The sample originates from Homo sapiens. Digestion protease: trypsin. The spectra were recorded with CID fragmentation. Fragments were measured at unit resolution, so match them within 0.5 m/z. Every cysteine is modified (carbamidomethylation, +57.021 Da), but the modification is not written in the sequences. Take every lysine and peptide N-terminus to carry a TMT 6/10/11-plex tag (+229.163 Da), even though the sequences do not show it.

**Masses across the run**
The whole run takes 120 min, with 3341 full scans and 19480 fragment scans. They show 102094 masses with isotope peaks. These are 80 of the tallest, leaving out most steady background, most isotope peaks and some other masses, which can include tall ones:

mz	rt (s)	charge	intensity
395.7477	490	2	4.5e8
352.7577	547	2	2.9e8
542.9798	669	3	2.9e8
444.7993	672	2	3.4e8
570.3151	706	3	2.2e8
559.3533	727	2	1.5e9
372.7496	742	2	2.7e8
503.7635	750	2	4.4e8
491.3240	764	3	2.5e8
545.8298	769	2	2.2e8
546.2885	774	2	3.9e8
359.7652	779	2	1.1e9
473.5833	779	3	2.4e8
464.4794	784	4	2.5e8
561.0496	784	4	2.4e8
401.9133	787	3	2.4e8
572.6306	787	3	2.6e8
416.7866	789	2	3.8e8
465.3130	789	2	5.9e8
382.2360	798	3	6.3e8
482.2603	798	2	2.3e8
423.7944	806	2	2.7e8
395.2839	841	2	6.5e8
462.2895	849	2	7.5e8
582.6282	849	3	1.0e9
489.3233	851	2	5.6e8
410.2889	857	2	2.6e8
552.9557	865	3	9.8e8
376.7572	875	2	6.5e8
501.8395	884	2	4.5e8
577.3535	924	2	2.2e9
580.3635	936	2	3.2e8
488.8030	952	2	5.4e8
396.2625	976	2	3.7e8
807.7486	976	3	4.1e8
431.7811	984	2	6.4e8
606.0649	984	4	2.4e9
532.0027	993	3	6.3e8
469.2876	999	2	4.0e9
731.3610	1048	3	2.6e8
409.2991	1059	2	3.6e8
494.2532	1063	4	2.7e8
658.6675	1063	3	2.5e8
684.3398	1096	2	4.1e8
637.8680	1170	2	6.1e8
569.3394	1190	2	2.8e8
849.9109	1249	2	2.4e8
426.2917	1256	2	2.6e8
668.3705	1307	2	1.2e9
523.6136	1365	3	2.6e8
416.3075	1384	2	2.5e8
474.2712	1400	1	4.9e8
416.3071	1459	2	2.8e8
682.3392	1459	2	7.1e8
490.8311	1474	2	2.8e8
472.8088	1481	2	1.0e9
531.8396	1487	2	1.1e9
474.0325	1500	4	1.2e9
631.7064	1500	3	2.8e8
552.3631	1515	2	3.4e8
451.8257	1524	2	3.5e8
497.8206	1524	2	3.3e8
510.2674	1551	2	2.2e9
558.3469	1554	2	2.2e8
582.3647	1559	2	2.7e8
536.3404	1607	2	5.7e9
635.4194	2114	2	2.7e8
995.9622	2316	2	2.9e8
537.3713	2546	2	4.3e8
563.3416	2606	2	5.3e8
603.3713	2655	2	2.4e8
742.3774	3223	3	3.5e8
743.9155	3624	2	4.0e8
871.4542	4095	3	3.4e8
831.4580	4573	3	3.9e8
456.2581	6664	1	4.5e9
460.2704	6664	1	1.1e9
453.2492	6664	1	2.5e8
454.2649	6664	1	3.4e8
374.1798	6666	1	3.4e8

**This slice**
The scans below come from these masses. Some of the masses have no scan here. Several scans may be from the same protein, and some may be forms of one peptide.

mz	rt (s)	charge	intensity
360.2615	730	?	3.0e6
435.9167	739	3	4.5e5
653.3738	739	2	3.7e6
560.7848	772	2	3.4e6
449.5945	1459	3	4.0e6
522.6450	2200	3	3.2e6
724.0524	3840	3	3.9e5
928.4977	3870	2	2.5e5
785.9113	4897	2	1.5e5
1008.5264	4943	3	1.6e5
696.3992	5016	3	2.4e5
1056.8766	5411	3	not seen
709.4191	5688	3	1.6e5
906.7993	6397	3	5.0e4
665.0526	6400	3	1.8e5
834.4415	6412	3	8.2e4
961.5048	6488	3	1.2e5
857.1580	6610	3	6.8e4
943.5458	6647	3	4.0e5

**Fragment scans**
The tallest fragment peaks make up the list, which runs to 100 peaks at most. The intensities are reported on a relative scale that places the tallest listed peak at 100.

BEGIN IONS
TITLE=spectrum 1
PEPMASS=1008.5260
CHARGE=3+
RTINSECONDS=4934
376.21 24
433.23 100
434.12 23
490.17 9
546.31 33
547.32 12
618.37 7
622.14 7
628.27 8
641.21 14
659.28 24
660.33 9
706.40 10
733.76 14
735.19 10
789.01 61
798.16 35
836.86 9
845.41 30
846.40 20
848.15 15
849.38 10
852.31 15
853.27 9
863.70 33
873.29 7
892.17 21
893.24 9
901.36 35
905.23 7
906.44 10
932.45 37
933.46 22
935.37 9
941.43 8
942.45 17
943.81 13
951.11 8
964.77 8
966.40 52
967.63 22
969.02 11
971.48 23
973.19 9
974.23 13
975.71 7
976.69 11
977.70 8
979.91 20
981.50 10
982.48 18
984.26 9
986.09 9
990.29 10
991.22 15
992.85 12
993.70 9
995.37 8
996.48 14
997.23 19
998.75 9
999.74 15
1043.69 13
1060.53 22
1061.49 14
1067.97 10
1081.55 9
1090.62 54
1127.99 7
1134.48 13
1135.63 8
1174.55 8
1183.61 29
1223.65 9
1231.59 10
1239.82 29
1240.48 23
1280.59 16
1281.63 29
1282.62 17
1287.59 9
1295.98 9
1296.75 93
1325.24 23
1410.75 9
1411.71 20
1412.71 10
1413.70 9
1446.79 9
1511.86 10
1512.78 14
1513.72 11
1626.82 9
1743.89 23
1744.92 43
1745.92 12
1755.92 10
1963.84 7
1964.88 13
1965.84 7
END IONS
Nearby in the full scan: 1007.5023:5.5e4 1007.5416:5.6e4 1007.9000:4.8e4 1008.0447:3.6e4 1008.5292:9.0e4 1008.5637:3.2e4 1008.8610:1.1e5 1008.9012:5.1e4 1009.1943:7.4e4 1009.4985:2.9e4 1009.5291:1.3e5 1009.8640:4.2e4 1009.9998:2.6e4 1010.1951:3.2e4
Top candidate: FIQYANPAFETTMGYQSGELIGK (99%)
Protein: High affinity cAMP-specific and IBMX-insensitive 3',5'-cyclic phosphodiesterase 8A (PDE8A, O60658)
Assignments:
mz,ion
376.21,y1 +K
433.23,y2 +G
546.31,y3 +I
659.28,y4 +L
845.41,y6 +GE
932.45,y7 +S
1060.53,y8 +Q
1223.65,y9 +Y
1280.59,y10 +G
1411.71,y11 +M
706.40,y11²⁺
1512.78,y12 +T
490.17,b2 +FI
618.37,b3 +Q
852.31,b5 +YA
966.40,b6 +N
1134.48,b8 +PA
1281.63,b9 +F
1410.75,b10 +E
1743.89,b13 +TTM
901.36,b14²⁺ +G
1963.84,b15 +Y
982.48,b15²⁺
1239.82,b20²⁺
1295.98,b21²⁺ +I
434.12,y2 13C
547.32,y3 13C
660.33,y4 13C
846.40,y6 13C
853.27,b5 13C
933.46,y7 13C
1061.49,y8 13C
1135.63,b8 13C
1282.62,b9 13C
1412.71,y11 13C
1513.72,y12 13C

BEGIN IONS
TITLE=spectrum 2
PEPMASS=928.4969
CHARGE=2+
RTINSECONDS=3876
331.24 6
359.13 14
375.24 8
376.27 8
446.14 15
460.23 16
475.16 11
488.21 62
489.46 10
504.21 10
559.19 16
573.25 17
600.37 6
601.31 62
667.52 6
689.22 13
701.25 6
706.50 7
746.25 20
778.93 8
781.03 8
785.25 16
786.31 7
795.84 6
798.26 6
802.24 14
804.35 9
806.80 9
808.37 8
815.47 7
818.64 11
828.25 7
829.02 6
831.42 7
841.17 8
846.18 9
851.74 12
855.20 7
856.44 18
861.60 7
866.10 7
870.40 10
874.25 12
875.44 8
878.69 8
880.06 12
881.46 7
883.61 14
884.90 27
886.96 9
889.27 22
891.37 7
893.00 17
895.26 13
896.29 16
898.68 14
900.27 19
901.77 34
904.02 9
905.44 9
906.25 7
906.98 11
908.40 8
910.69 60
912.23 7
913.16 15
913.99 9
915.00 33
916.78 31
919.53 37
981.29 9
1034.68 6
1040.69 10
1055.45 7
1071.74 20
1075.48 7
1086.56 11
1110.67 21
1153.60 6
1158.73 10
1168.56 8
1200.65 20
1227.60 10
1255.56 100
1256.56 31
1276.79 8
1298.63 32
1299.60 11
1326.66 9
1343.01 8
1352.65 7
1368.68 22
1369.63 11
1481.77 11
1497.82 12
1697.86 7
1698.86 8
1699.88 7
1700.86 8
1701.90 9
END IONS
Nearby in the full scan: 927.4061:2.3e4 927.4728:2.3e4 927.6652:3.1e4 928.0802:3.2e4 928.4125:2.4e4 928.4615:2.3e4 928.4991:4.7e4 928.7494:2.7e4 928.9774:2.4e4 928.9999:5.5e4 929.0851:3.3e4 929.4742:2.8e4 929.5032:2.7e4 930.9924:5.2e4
Top candidate: EELPSPVELEESLR (99%)
Protein: Ras GTPase-activating-like protein IQGAP3 (IQGAP3, Q86VI3)
Assignments:
mz,ion
375.24,y3 +SLR
504.21,y4 +E
746.25,y6 +LE
1071.74,y9 +PVE
1158.73,y10 +S
1255.56,y11 +P
1368.68,y12 +L
1497.82,y13 +E
359.13,b1 +E
488.21,b2 +E
601.31,b3 +L
785.25,b5 +PS
1110.67,b8 +PVE
1352.65,b10 +LE
1481.77,b11 +E
331.24,a1
460.23,a2
573.25,a3
919.53,prec-H2O²⁺
786.31,b5 13C
1256.56,y11 13C
1369.63,y12 13C

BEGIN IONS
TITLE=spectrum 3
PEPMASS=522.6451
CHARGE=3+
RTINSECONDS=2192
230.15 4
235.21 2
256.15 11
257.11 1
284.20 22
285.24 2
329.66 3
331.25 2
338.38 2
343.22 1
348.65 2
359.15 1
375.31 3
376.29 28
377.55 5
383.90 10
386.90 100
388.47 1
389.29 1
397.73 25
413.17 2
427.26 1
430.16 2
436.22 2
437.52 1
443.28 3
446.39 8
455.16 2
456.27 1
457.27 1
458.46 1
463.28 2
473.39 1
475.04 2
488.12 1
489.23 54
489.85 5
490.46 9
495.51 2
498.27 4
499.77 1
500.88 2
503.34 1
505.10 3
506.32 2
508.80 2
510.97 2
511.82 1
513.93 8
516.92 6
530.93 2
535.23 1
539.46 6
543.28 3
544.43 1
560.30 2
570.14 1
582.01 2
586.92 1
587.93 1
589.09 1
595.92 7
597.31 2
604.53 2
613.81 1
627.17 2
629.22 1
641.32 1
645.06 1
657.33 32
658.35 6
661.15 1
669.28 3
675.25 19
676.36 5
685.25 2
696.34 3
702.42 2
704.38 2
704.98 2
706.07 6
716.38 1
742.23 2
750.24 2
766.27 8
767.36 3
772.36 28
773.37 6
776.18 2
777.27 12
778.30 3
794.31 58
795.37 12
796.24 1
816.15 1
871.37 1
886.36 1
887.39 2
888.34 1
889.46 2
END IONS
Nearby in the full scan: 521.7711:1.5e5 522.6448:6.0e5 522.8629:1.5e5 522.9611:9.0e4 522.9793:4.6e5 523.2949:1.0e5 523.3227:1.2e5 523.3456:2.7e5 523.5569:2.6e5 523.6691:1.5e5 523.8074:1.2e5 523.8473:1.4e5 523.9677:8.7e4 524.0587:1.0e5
Top candidate: EALNHPWLK (99%)
Protein: Peripheral plasma membrane protein CASK (CASK, O14936)
Assignments:
mz,ion
376.29,y1 +K
489.23,y2 +L
675.25,y3 +W
772.36,y4 +P
386.90,y4²⁺
543.28,b3 +EAL
794.31,b5 +NH
397.73,b5²⁺
539.46,b7²⁺ +PW
777.27,b5-NH3
657.33,b4 or y3-H2O
544.43,b3 13C
676.36,y3 13C
773.37,y4 13C
778.30,b5-NH3 13C
795.37,b5 13C

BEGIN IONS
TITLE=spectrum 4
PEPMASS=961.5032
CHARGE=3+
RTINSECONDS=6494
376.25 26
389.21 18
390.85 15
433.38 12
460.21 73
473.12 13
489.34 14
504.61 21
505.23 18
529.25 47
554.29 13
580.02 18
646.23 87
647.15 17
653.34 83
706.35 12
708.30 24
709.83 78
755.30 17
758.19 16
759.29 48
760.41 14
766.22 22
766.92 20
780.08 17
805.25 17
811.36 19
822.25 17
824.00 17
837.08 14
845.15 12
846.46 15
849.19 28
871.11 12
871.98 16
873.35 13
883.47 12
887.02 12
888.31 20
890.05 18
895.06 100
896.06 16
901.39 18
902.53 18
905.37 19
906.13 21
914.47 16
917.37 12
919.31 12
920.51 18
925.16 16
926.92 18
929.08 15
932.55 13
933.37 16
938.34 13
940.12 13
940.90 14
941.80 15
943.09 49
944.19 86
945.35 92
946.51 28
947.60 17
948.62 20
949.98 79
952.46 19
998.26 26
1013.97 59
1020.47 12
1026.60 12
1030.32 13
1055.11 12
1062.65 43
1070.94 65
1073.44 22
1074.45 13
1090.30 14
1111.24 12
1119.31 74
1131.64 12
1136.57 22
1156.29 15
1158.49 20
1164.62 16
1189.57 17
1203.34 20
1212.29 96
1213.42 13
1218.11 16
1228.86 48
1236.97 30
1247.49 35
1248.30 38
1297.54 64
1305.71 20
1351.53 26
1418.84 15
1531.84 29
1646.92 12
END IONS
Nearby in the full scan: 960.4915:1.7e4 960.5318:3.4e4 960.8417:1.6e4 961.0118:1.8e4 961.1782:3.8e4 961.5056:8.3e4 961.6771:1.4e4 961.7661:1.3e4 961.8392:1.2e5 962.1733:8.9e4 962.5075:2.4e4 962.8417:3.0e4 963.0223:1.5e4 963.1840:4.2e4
Top candidate: VSLPEFQQFLLDYQGELWAVDR (99%)
Protein: 1-phosphatidylinositol 4,5-bisphosphate phosphodiesterase gamma-1 (PLCG1, P19174)
Assignments:
mz,ion
389.21,y3 +VDR
460.21,y4 +A
646.23,y5 +W
759.29,y6 +L
888.31,y7 +E
945.35,y8 +G
473.12,y8²⁺
1073.44,y9 +Q
1351.53,y11 +DY
926.92,y15²⁺
529.25,b3 +VSL
755.30,b5 +PE
902.53,b6 +F
1158.49,b8 +QQ
1305.71,b9 +F
653.34,b9²⁺
1418.84,b10 +L
709.83,b10²⁺
1531.84,b11 +L
824.00,b12²⁺ +D
905.37,b13²⁺ +Y
1062.65,b16²⁺ +QGE
1119.31,b17²⁺ +L
1212.29,b18²⁺ +W
1247.49,b19²⁺ +A
1297.54,b20²⁺ +V
647.15,y5 13C
760.41,y6 13C
946.51,y8 13C
1074.45,y9 13C

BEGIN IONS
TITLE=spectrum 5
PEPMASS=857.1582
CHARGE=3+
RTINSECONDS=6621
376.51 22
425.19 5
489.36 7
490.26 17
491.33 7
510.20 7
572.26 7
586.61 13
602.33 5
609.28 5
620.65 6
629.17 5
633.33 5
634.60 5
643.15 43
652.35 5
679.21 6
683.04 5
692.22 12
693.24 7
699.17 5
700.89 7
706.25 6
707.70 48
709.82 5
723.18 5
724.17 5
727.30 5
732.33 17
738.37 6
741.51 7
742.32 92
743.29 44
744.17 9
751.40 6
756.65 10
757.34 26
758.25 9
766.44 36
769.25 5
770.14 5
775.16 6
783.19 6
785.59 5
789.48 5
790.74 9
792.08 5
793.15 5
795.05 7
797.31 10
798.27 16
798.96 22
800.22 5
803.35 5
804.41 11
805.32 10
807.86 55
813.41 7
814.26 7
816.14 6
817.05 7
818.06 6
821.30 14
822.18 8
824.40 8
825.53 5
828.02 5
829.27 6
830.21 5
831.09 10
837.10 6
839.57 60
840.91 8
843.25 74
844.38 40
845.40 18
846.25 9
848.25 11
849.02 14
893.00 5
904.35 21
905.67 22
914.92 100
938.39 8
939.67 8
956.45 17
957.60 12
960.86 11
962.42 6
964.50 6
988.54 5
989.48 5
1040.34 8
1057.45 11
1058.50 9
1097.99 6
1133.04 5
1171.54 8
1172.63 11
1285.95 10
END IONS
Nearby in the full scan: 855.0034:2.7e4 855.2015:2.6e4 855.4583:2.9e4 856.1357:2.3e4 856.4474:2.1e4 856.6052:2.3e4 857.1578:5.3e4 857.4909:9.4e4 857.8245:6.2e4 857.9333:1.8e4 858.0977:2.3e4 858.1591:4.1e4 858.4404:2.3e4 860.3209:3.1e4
Top candidate: FIPSMVGPILEVTLTPEVELR (99%)
Protein: Dedicator of cytokinesis protein 5 (DOCK5, Q9H7D0)
Assignments:
mz,ion
742.32,y6
843.25,y7 +T
956.45,y8 +L
1057.45,y9 +T
490.26,b2 +FI
904.35,b6
1171.54,b9 +GPI
707.70,b11²⁺ +LE
757.34,b12²⁺ +V
807.86,b13²⁺ +T
914.92,b15²⁺ +LT
938.39,y8-H2O
905.67,b15-H2O²⁺
643.15,b10²⁺ or y11²⁺
491.33,b2 13C
743.29,y6 13C
844.38,y7 13C
957.60,y8 13C

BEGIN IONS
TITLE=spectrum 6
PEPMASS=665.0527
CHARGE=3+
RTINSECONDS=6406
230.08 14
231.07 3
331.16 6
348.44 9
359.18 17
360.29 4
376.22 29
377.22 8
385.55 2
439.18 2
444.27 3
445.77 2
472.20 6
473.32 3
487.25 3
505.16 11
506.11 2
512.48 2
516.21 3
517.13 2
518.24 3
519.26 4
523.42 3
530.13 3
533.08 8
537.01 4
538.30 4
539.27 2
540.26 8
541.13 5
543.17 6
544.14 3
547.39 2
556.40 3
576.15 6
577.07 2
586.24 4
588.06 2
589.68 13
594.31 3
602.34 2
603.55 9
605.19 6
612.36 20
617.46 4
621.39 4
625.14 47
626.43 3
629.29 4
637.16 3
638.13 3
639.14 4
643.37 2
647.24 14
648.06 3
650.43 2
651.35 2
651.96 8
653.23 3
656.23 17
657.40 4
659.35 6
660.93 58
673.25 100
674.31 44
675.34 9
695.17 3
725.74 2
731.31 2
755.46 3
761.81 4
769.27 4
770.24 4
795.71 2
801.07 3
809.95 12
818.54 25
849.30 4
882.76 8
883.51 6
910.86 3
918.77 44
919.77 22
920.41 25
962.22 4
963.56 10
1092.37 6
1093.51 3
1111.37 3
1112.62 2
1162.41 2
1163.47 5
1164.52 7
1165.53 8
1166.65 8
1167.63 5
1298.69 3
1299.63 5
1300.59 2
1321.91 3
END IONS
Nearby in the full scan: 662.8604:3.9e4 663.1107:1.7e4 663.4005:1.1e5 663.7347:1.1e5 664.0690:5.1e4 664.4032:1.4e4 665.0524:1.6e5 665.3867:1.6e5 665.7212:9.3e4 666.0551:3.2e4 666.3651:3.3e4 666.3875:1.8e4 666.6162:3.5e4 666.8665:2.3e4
Top candidate: unknown

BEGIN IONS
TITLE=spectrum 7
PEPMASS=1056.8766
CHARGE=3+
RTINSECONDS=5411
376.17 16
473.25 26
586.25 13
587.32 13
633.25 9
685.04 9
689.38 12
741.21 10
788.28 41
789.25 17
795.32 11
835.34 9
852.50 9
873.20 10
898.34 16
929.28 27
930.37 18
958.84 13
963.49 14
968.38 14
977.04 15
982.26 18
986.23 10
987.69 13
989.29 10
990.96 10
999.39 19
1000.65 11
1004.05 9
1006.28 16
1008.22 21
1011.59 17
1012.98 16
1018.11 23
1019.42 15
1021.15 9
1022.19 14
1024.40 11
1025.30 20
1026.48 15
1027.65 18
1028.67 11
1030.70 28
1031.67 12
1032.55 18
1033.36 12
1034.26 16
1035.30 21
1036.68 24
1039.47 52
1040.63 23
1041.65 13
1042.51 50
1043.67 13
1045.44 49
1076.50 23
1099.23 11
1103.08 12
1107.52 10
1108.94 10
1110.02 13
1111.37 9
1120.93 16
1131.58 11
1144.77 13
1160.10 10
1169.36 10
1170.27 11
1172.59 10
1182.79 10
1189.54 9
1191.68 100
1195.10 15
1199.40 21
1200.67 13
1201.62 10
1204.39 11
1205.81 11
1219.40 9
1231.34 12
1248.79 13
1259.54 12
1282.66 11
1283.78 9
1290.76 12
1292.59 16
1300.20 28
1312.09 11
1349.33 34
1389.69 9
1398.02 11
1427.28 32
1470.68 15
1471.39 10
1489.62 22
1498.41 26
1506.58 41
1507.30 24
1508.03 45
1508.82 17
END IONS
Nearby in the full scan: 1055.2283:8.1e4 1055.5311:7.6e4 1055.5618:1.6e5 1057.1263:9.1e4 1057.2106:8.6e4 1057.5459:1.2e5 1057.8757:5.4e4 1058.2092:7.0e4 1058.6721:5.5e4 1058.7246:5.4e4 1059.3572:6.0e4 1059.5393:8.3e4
Top candidate: not identified

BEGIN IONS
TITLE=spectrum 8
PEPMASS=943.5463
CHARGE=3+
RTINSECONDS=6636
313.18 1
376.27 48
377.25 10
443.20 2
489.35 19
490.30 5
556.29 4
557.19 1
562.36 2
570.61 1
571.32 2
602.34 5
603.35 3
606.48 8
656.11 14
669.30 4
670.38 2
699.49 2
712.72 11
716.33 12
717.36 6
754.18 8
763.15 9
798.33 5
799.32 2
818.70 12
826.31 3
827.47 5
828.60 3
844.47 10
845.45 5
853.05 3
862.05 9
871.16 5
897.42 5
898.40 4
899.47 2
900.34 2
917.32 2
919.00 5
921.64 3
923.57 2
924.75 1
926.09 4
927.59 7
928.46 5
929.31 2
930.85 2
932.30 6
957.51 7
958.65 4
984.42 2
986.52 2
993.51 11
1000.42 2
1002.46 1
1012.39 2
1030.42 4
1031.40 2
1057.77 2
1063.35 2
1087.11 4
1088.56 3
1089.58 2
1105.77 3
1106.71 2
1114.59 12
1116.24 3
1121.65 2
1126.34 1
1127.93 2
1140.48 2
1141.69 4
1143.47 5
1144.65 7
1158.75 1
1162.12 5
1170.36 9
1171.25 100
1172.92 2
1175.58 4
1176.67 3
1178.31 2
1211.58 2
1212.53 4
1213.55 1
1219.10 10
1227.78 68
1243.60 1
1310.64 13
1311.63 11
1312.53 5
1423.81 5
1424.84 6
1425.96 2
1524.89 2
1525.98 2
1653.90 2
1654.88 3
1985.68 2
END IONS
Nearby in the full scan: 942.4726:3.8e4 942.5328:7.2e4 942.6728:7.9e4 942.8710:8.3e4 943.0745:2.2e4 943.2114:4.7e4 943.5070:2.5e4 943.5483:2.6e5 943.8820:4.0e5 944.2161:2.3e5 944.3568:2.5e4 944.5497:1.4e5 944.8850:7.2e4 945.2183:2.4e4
Top candidate: NVILEVNEAVLTESMIQNLIK (99%)
Protein: Protein diaphanous homolog 1 (DIAPH1, O60610)
Assignments:
mz,ion
376.27,y1 +K
489.35,y2 +I
602.34,y3 +L
716.33,y4 +N
844.47,y5 +Q
957.51,y6 +I
1088.56,y7 +M
1175.58,y8 +S
556.29,b3 +NVI
669.30,b4 +L
798.33,b5 +E
897.42,b6 +V
1140.48,b8 +NE
1211.58,b9 +A
606.48,b9²⁺
1310.64,b10 +V
656.11,b10²⁺
1423.81,b11 +L
712.72,b11²⁺
1524.89,b12 +T
763.15,b12²⁺
1653.90,b13 +E
871.16,b14²⁺ +S
1114.59,b18²⁺
1170.36,b19²⁺ +L
754.18,b12-H2O²⁺
818.70,b13-H2O²⁺
862.05,b14-H2O²⁺
927.59,b15-H2O²⁺
993.51,b7-H2O or b16²⁺
377.25,y1 13C
490.30,y2 13C
557.19,b3 13C
603.35,y3 13C
670.38,b4 13C
717.36,y4 13C
799.32,b5 13C
845.45,y5 13C
898.40,b6 13C
958.65,y6 13C
1089.58,y7 13C
1176.67,y8 13C
1311.63,b10 13C
1525.98,b12 13C

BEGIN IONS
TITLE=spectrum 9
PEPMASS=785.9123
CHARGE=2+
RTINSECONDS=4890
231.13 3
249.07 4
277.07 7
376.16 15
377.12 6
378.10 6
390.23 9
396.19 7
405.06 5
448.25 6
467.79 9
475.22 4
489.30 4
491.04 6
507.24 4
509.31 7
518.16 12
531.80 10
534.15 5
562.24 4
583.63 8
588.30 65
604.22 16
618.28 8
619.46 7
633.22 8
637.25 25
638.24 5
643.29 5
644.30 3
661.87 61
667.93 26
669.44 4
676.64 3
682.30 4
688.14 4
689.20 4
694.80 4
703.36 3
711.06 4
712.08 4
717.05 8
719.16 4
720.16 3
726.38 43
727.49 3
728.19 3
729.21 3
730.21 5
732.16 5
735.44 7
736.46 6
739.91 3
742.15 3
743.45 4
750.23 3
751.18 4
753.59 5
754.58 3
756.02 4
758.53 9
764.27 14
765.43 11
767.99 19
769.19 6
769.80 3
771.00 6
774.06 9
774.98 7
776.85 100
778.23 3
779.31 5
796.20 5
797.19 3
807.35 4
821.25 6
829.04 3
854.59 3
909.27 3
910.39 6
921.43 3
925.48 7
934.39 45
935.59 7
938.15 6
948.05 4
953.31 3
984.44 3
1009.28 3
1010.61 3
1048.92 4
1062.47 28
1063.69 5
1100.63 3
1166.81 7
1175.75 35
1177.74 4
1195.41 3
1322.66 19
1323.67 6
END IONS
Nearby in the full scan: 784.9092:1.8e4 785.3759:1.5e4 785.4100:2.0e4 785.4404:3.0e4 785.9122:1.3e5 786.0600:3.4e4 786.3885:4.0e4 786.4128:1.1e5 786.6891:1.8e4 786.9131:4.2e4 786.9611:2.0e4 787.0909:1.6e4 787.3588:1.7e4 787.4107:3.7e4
Top candidate: FAGQMGIQLFET (99%)
Protein: Ras-related protein Rab-35 (RAB35, Q15286)
Assignments:
mz,ion
249.07,y2 +ET
396.19,y3 +F
509.31,y4 +L
637.25,y5 +Q
750.23,y6 +I
807.35,y7 +G
448.25,b2 +FA
633.22,b4 +GQ
764.27,b5 +M
821.25,b6 +G
934.39,b7 +I
1062.47,b8 +Q
1175.75,b9 +L
1322.66,b10 +F
378.10,y3-H2O
921.43,y8-NH3
776.85,prec-H2O²⁺
638.24,y5 13C
1323.67,b10 13C

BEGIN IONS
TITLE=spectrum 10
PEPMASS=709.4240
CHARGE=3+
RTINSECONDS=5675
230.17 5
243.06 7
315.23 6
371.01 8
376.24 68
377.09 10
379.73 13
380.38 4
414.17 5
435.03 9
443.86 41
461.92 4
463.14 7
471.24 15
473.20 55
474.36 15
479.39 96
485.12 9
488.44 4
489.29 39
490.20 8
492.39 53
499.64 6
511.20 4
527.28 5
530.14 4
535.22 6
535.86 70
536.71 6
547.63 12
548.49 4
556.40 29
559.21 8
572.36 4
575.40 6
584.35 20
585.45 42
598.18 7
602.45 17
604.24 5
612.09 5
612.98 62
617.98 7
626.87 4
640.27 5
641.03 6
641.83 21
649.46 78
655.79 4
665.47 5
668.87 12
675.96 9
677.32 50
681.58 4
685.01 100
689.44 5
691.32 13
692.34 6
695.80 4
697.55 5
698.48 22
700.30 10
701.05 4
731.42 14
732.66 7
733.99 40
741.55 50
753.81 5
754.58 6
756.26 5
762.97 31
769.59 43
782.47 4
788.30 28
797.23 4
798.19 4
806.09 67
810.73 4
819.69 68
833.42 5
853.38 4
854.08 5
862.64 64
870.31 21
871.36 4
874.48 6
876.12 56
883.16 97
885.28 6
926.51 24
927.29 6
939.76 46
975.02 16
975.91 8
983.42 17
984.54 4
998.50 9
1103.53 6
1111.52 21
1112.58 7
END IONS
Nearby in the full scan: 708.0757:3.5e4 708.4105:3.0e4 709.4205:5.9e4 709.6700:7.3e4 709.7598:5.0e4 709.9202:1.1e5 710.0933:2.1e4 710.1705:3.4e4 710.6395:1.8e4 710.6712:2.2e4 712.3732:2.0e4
Top candidate: QNVDQALLNGLELLK (99%)
Protein: Dystonin (DST, Q03001)
Assignments:
mz,ion
376.24,y1 +K
489.29,y2 +L
602.45,y3 +L
731.42,y4 +E
998.50,b7
1111.52,b8 +L
641.83,b10²⁺ +NG
698.48,b11²⁺ +L
762.97,b12²⁺ +E
819.69,b13²⁺ +L
876.12,b14²⁺ +L
584.35,y3-H2O
377.09,y1 13C
490.20,y2 13C
1112.58,b8 13C

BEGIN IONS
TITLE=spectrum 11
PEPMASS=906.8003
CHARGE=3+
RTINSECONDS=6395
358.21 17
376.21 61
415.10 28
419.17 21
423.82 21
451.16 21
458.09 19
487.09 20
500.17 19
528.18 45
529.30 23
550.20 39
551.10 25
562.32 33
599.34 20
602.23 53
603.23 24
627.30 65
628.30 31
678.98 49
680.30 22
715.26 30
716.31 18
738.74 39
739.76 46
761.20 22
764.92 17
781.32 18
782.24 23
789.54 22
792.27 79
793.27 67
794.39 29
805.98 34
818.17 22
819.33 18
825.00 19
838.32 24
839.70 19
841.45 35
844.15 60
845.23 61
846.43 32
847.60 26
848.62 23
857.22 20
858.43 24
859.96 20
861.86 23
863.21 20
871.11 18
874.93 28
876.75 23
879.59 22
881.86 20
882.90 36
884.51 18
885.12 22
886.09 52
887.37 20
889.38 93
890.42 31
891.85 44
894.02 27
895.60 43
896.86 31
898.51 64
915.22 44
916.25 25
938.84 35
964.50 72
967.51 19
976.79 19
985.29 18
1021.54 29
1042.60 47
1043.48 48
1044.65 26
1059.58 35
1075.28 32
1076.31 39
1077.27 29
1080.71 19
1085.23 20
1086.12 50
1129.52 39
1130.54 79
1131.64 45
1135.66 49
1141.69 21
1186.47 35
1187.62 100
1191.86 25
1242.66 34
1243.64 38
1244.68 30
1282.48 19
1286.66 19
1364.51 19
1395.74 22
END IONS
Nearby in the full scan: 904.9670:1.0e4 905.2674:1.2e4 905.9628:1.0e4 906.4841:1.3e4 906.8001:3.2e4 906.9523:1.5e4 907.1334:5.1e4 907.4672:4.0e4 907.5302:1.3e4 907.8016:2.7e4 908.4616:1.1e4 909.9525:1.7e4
Top candidate: QEDLEACCQLLSHILEVLYR (99%)
Protein: Dedicator of cytokinesis protein 1 (DOCK1, Q14185)
Assignments:
mz,ion
451.16,y3 +LYR
550.20,y4 +V
792.27,y6 +LE
1042.60,y8 +HI
1129.52,y9 +S
1242.66,y10 +L
487.09,b2 +QE
602.23,b3 +D
715.26,b4 +L
844.15,b5 +E
915.22,b6 +A
1075.28,b7 +C
738.74,b10²⁺ +CQL
1085.23,b16²⁺
358.21,b1 or b4²⁺
887.37,y7-H2O or a6
603.23,b3 13C
716.31,b4 13C
916.25,b6 13C

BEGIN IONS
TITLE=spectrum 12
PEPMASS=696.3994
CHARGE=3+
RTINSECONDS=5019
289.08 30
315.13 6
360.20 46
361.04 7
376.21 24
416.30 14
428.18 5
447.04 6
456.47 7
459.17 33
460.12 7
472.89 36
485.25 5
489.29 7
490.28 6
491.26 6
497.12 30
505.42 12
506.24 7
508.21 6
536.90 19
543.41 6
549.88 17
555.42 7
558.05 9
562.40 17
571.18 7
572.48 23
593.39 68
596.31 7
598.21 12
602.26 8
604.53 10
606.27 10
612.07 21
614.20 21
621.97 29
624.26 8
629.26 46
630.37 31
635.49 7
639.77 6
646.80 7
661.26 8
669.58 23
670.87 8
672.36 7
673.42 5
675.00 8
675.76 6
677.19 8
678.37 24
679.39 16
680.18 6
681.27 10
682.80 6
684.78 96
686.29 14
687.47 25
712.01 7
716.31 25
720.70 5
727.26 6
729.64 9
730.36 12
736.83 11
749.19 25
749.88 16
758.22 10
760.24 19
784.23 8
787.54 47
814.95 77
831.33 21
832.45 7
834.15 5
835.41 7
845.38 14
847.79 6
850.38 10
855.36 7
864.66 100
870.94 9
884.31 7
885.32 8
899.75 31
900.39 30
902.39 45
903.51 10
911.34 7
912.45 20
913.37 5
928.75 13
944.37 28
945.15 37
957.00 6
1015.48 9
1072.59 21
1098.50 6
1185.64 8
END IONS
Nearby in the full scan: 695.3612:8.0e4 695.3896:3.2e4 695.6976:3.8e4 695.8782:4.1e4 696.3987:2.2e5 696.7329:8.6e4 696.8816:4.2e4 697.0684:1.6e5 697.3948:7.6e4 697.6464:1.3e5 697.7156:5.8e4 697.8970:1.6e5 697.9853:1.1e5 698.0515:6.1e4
Top candidate: LGGFGVAIQLGESGLVAGGR (99%)
Protein: Peripheral plasma membrane protein CASK (CASK, O14936)
Assignments:
mz,ion
289.08,y3 +GGR
360.20,y4 +A
459.17,y5 +V
629.26,y7 +GL
716.31,y8 +S
845.38,y9 +E
902.39,y10 +G
1015.48,y11 +L
508.21,y11²⁺
572.48,y12²⁺ +Q
661.26,b5
760.24,b6 +V
831.33,b7 +A
944.37,b8 +I
472.89,b8²⁺
1072.59,b9 +Q
1185.64,b10 +L
593.39,b10²⁺
621.97,b11²⁺ +G
686.29,b12²⁺ +E
730.36,b13²⁺ +S
814.95,b15²⁺ +GL
864.66,b16²⁺ +V
899.75,b17²⁺ +A
928.75,b18²⁺ +G
957.00,b19²⁺ +G
885.32,y10-NH3
361.04,y4 13C
460.12,y5 13C
832.45,b7 13C
903.51,y10 13C

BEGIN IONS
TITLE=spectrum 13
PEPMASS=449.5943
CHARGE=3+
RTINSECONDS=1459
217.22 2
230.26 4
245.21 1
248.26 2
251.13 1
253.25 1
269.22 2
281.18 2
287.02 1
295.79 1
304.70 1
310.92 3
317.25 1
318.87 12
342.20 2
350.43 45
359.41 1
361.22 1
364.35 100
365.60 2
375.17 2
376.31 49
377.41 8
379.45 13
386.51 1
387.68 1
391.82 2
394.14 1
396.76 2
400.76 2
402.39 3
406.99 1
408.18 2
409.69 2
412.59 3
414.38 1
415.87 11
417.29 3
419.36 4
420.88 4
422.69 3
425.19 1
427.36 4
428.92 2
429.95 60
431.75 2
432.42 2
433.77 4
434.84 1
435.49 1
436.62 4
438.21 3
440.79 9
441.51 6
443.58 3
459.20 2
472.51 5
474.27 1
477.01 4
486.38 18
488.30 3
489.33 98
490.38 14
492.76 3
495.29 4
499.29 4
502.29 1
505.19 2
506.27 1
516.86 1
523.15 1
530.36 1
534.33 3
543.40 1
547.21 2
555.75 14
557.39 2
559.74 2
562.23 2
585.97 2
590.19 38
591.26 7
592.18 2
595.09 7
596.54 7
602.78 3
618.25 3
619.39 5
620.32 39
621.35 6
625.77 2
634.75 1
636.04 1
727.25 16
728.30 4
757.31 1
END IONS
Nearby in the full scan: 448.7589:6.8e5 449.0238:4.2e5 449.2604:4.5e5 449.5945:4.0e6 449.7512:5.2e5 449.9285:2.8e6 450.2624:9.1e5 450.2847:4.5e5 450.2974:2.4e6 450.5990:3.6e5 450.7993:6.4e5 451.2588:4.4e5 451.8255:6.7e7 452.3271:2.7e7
Top candidate: SICHMLK (98%)
Protein: Peripheral plasma membrane protein CASK (CASK, O14936)
Assignments:
mz,ion
376.31,y1 +K
489.33,y2 +L
620.32,y3 +M
379.45,y4²⁺ +H
590.19,b3 +SIC
727.25,b4 +H
364.35,b4²⁺
429.95,b5²⁺ +M
486.38,b6²⁺ +L
377.41,y1 13C
490.38,y2 13C
591.26,b3 13C
621.35,y3 13C
728.30,b4 13C

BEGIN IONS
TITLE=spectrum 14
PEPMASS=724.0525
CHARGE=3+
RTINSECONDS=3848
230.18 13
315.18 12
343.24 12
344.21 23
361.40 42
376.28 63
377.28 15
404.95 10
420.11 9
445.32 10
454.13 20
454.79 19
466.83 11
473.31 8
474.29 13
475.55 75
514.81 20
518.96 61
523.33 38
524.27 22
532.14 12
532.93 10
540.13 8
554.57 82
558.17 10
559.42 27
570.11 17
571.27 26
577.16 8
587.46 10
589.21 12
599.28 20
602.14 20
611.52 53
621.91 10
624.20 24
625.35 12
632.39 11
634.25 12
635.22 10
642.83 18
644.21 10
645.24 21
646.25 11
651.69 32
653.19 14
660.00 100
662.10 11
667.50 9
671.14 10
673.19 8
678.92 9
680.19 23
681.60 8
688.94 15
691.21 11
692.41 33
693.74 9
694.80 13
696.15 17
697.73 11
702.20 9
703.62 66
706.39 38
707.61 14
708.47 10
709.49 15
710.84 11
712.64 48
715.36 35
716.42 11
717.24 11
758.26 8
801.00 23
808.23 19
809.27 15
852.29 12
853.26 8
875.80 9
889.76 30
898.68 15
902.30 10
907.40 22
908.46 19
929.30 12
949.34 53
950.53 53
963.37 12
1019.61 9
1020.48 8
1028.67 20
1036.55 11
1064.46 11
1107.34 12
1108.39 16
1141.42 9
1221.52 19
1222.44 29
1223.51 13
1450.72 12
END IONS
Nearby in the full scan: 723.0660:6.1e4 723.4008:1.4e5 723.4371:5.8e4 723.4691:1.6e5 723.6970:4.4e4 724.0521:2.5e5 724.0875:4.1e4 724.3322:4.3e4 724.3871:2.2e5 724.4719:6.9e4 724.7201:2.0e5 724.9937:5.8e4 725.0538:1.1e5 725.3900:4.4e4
Top candidate: NPGFYVEANPMPTFK (99%)
Protein: 1-phosphatidylinositol 4,5-bisphosphate phosphodiesterase gamma-1 (PLCG1, P19174)
Assignments:
mz,ion
376.28,y1 +K
523.33,y2 +F
361.40,y4²⁺ +PT
949.34,y6 +PM
475.55,y6²⁺
632.39,y9²⁺ +EAN
344.21,b1 +N
907.40,b6
1036.55,b7 +E
518.96,b7²⁺
554.57,b8²⁺ +A
1221.52,b9 +N
611.52,b9²⁺
660.00,b10²⁺ +P
377.28,y1 13C

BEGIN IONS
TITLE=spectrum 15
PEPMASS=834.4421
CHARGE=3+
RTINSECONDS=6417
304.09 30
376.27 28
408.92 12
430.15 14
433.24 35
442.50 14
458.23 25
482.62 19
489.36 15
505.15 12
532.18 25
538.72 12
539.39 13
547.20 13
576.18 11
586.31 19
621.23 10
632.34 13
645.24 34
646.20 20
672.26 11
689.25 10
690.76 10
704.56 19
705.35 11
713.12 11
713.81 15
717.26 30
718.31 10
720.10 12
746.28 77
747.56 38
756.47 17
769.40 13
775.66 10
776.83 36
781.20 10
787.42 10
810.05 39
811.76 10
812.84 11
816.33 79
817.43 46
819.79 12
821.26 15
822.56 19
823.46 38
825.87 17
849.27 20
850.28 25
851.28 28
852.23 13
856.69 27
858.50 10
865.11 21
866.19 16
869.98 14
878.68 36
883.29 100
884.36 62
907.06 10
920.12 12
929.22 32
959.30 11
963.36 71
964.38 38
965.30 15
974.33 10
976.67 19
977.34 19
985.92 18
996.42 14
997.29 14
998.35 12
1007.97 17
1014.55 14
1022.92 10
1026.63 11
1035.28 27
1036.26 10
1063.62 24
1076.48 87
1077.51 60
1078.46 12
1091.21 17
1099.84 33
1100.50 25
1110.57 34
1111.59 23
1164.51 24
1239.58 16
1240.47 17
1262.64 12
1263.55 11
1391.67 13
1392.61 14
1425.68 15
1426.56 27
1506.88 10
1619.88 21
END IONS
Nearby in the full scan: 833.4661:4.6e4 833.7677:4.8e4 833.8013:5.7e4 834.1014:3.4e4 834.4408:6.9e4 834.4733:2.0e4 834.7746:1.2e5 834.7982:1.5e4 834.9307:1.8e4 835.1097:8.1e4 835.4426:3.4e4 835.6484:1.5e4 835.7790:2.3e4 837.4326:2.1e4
Top candidate: LDQMVFIWENIHTLVEER (99%)
Protein: Dystonin (DST, Q03001)
Assignments:
mz,ion
304.09,y2 +ER
433.24,y3 +E
532.18,y4 +V
645.24,y5 +L
746.28,y6 +T
883.29,y7 +H
996.42,y8 +I
1110.57,y9 +N
1239.58,y10 +E
1425.68,y11 +W
1022.92,y16²⁺
458.23,b2 +LD
586.31,b3 +Q
717.26,b4 +M
816.33,b5 +V
963.36,b6 +F
1076.48,b7 +I
1262.64,b8 +W
1391.67,b9 +E
810.05,b11²⁺ +NI
878.68,b12²⁺ +H
929.22,b13²⁺ +T
985.92,b14²⁺ +L
1035.28,b15²⁺ +V
1099.84,b16²⁺ +E
1164.51,b17²⁺ +E
430.15,a2
689.25,a4
718.31,b4 13C
817.43,b5 13C
884.36,y7 13C
964.38,b6 13C
1077.51,b7 13C
1111.59,y9 13C
1263.55,b8 13C
1392.61,b9 13C

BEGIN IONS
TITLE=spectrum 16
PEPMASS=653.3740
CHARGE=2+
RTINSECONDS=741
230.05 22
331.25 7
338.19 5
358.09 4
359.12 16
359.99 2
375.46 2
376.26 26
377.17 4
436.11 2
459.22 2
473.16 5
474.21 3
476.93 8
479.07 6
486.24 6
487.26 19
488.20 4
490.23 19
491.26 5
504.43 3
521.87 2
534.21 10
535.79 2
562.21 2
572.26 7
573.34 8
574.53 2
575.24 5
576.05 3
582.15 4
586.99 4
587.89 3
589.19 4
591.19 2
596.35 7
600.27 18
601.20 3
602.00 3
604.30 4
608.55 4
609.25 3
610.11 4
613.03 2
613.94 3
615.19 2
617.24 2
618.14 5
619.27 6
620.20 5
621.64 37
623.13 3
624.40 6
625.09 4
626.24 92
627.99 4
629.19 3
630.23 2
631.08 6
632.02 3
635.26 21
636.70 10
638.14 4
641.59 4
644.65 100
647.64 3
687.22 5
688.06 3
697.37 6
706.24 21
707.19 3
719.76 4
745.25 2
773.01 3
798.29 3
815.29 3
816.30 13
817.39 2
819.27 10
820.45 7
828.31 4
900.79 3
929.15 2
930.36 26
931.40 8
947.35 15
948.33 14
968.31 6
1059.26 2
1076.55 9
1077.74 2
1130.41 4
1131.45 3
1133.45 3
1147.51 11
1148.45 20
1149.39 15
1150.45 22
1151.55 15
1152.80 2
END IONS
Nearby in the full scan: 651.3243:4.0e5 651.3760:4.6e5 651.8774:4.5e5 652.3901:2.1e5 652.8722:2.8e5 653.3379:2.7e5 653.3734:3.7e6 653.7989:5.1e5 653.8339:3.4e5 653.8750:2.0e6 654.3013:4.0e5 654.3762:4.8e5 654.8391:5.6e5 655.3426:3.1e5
Top candidate: EQISENK (95%)
Protein: Dystonin (DST, Q03001)
Assignments:
mz,ion
376.26,y1 +K
490.23,y2 +N
619.27,y3 +E
706.24,y4 +S
819.27,y5 +I
947.35,y6 +Q
359.12,b1 +E
487.26,b2 +Q
600.27,b3 +I
687.22,b4 +S
816.30,b5 +E
930.36,b6 +N
473.16,y2-NH3
798.29,b5-H2O
459.22,a2
572.26,a3
644.65,prec-H2O²⁺
359.99,b1 13C
377.17,y1 13C
488.20,b2 13C
491.26,y2 13C
688.06,b4 13C
707.19,y4 13C
817.39,b5 13C
931.40,b6 13C

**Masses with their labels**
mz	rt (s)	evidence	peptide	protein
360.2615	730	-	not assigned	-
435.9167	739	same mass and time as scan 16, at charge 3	EQISENK	DST
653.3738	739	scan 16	EQISENK	DST
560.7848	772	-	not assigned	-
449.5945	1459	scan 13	SICHMLK	CASK
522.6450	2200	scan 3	EALNHPWLK	CASK
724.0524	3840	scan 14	NPGFYVEANPMPTFK	PLCG1
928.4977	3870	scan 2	EELPSPVELEESLR	IQGAP3
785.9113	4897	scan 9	FAGQMGIQLFET	RAB35
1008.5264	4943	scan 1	FIQYANPAFETTMGYQSGELIGK	PDE8A
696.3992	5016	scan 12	LGGFGVAIQLGESGLVAGGR	CASK
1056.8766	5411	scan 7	not assigned	-
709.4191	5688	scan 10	QNVDQALLNGLELLK	DST
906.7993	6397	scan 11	QEDLEACCQLLSHILEVLYR	DOCK1
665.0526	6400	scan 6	not assigned	-
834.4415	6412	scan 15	LDQMVFIWENIHTLVEER	DST
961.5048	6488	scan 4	VSLPEFQQFLLDYQGELWAVDR	PLCG1
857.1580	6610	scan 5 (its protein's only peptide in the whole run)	FIPSMVGPILEVTLTPEVELR	DOCK5 (rests on one peptide)
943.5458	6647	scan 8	NVILEVNEAVLTESMIQNLIK	DIAPH1

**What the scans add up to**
- Scans 3, 12 and 13: 3 peptides of Peripheral plasma membrane protein CASK (CASK, O14936). These scans cover residues 64-70, 160-179 and 269-277 of its 926 residues.
- Scans 4 and 14: 2 peptides of 1-phosphatidylinositol 4,5-bisphosphate phosphodiesterase gamma-1 (PLCG1, P19174). These scans cover residues 249-270 and 779-793 of its 1290 residues.
- Scans 10, 15 and 16: 3 peptides of Dystonin (DST, Q03001). These scans cover residues 5665-5679, 6083-6089 and 6132-6149 of its 7570 residues.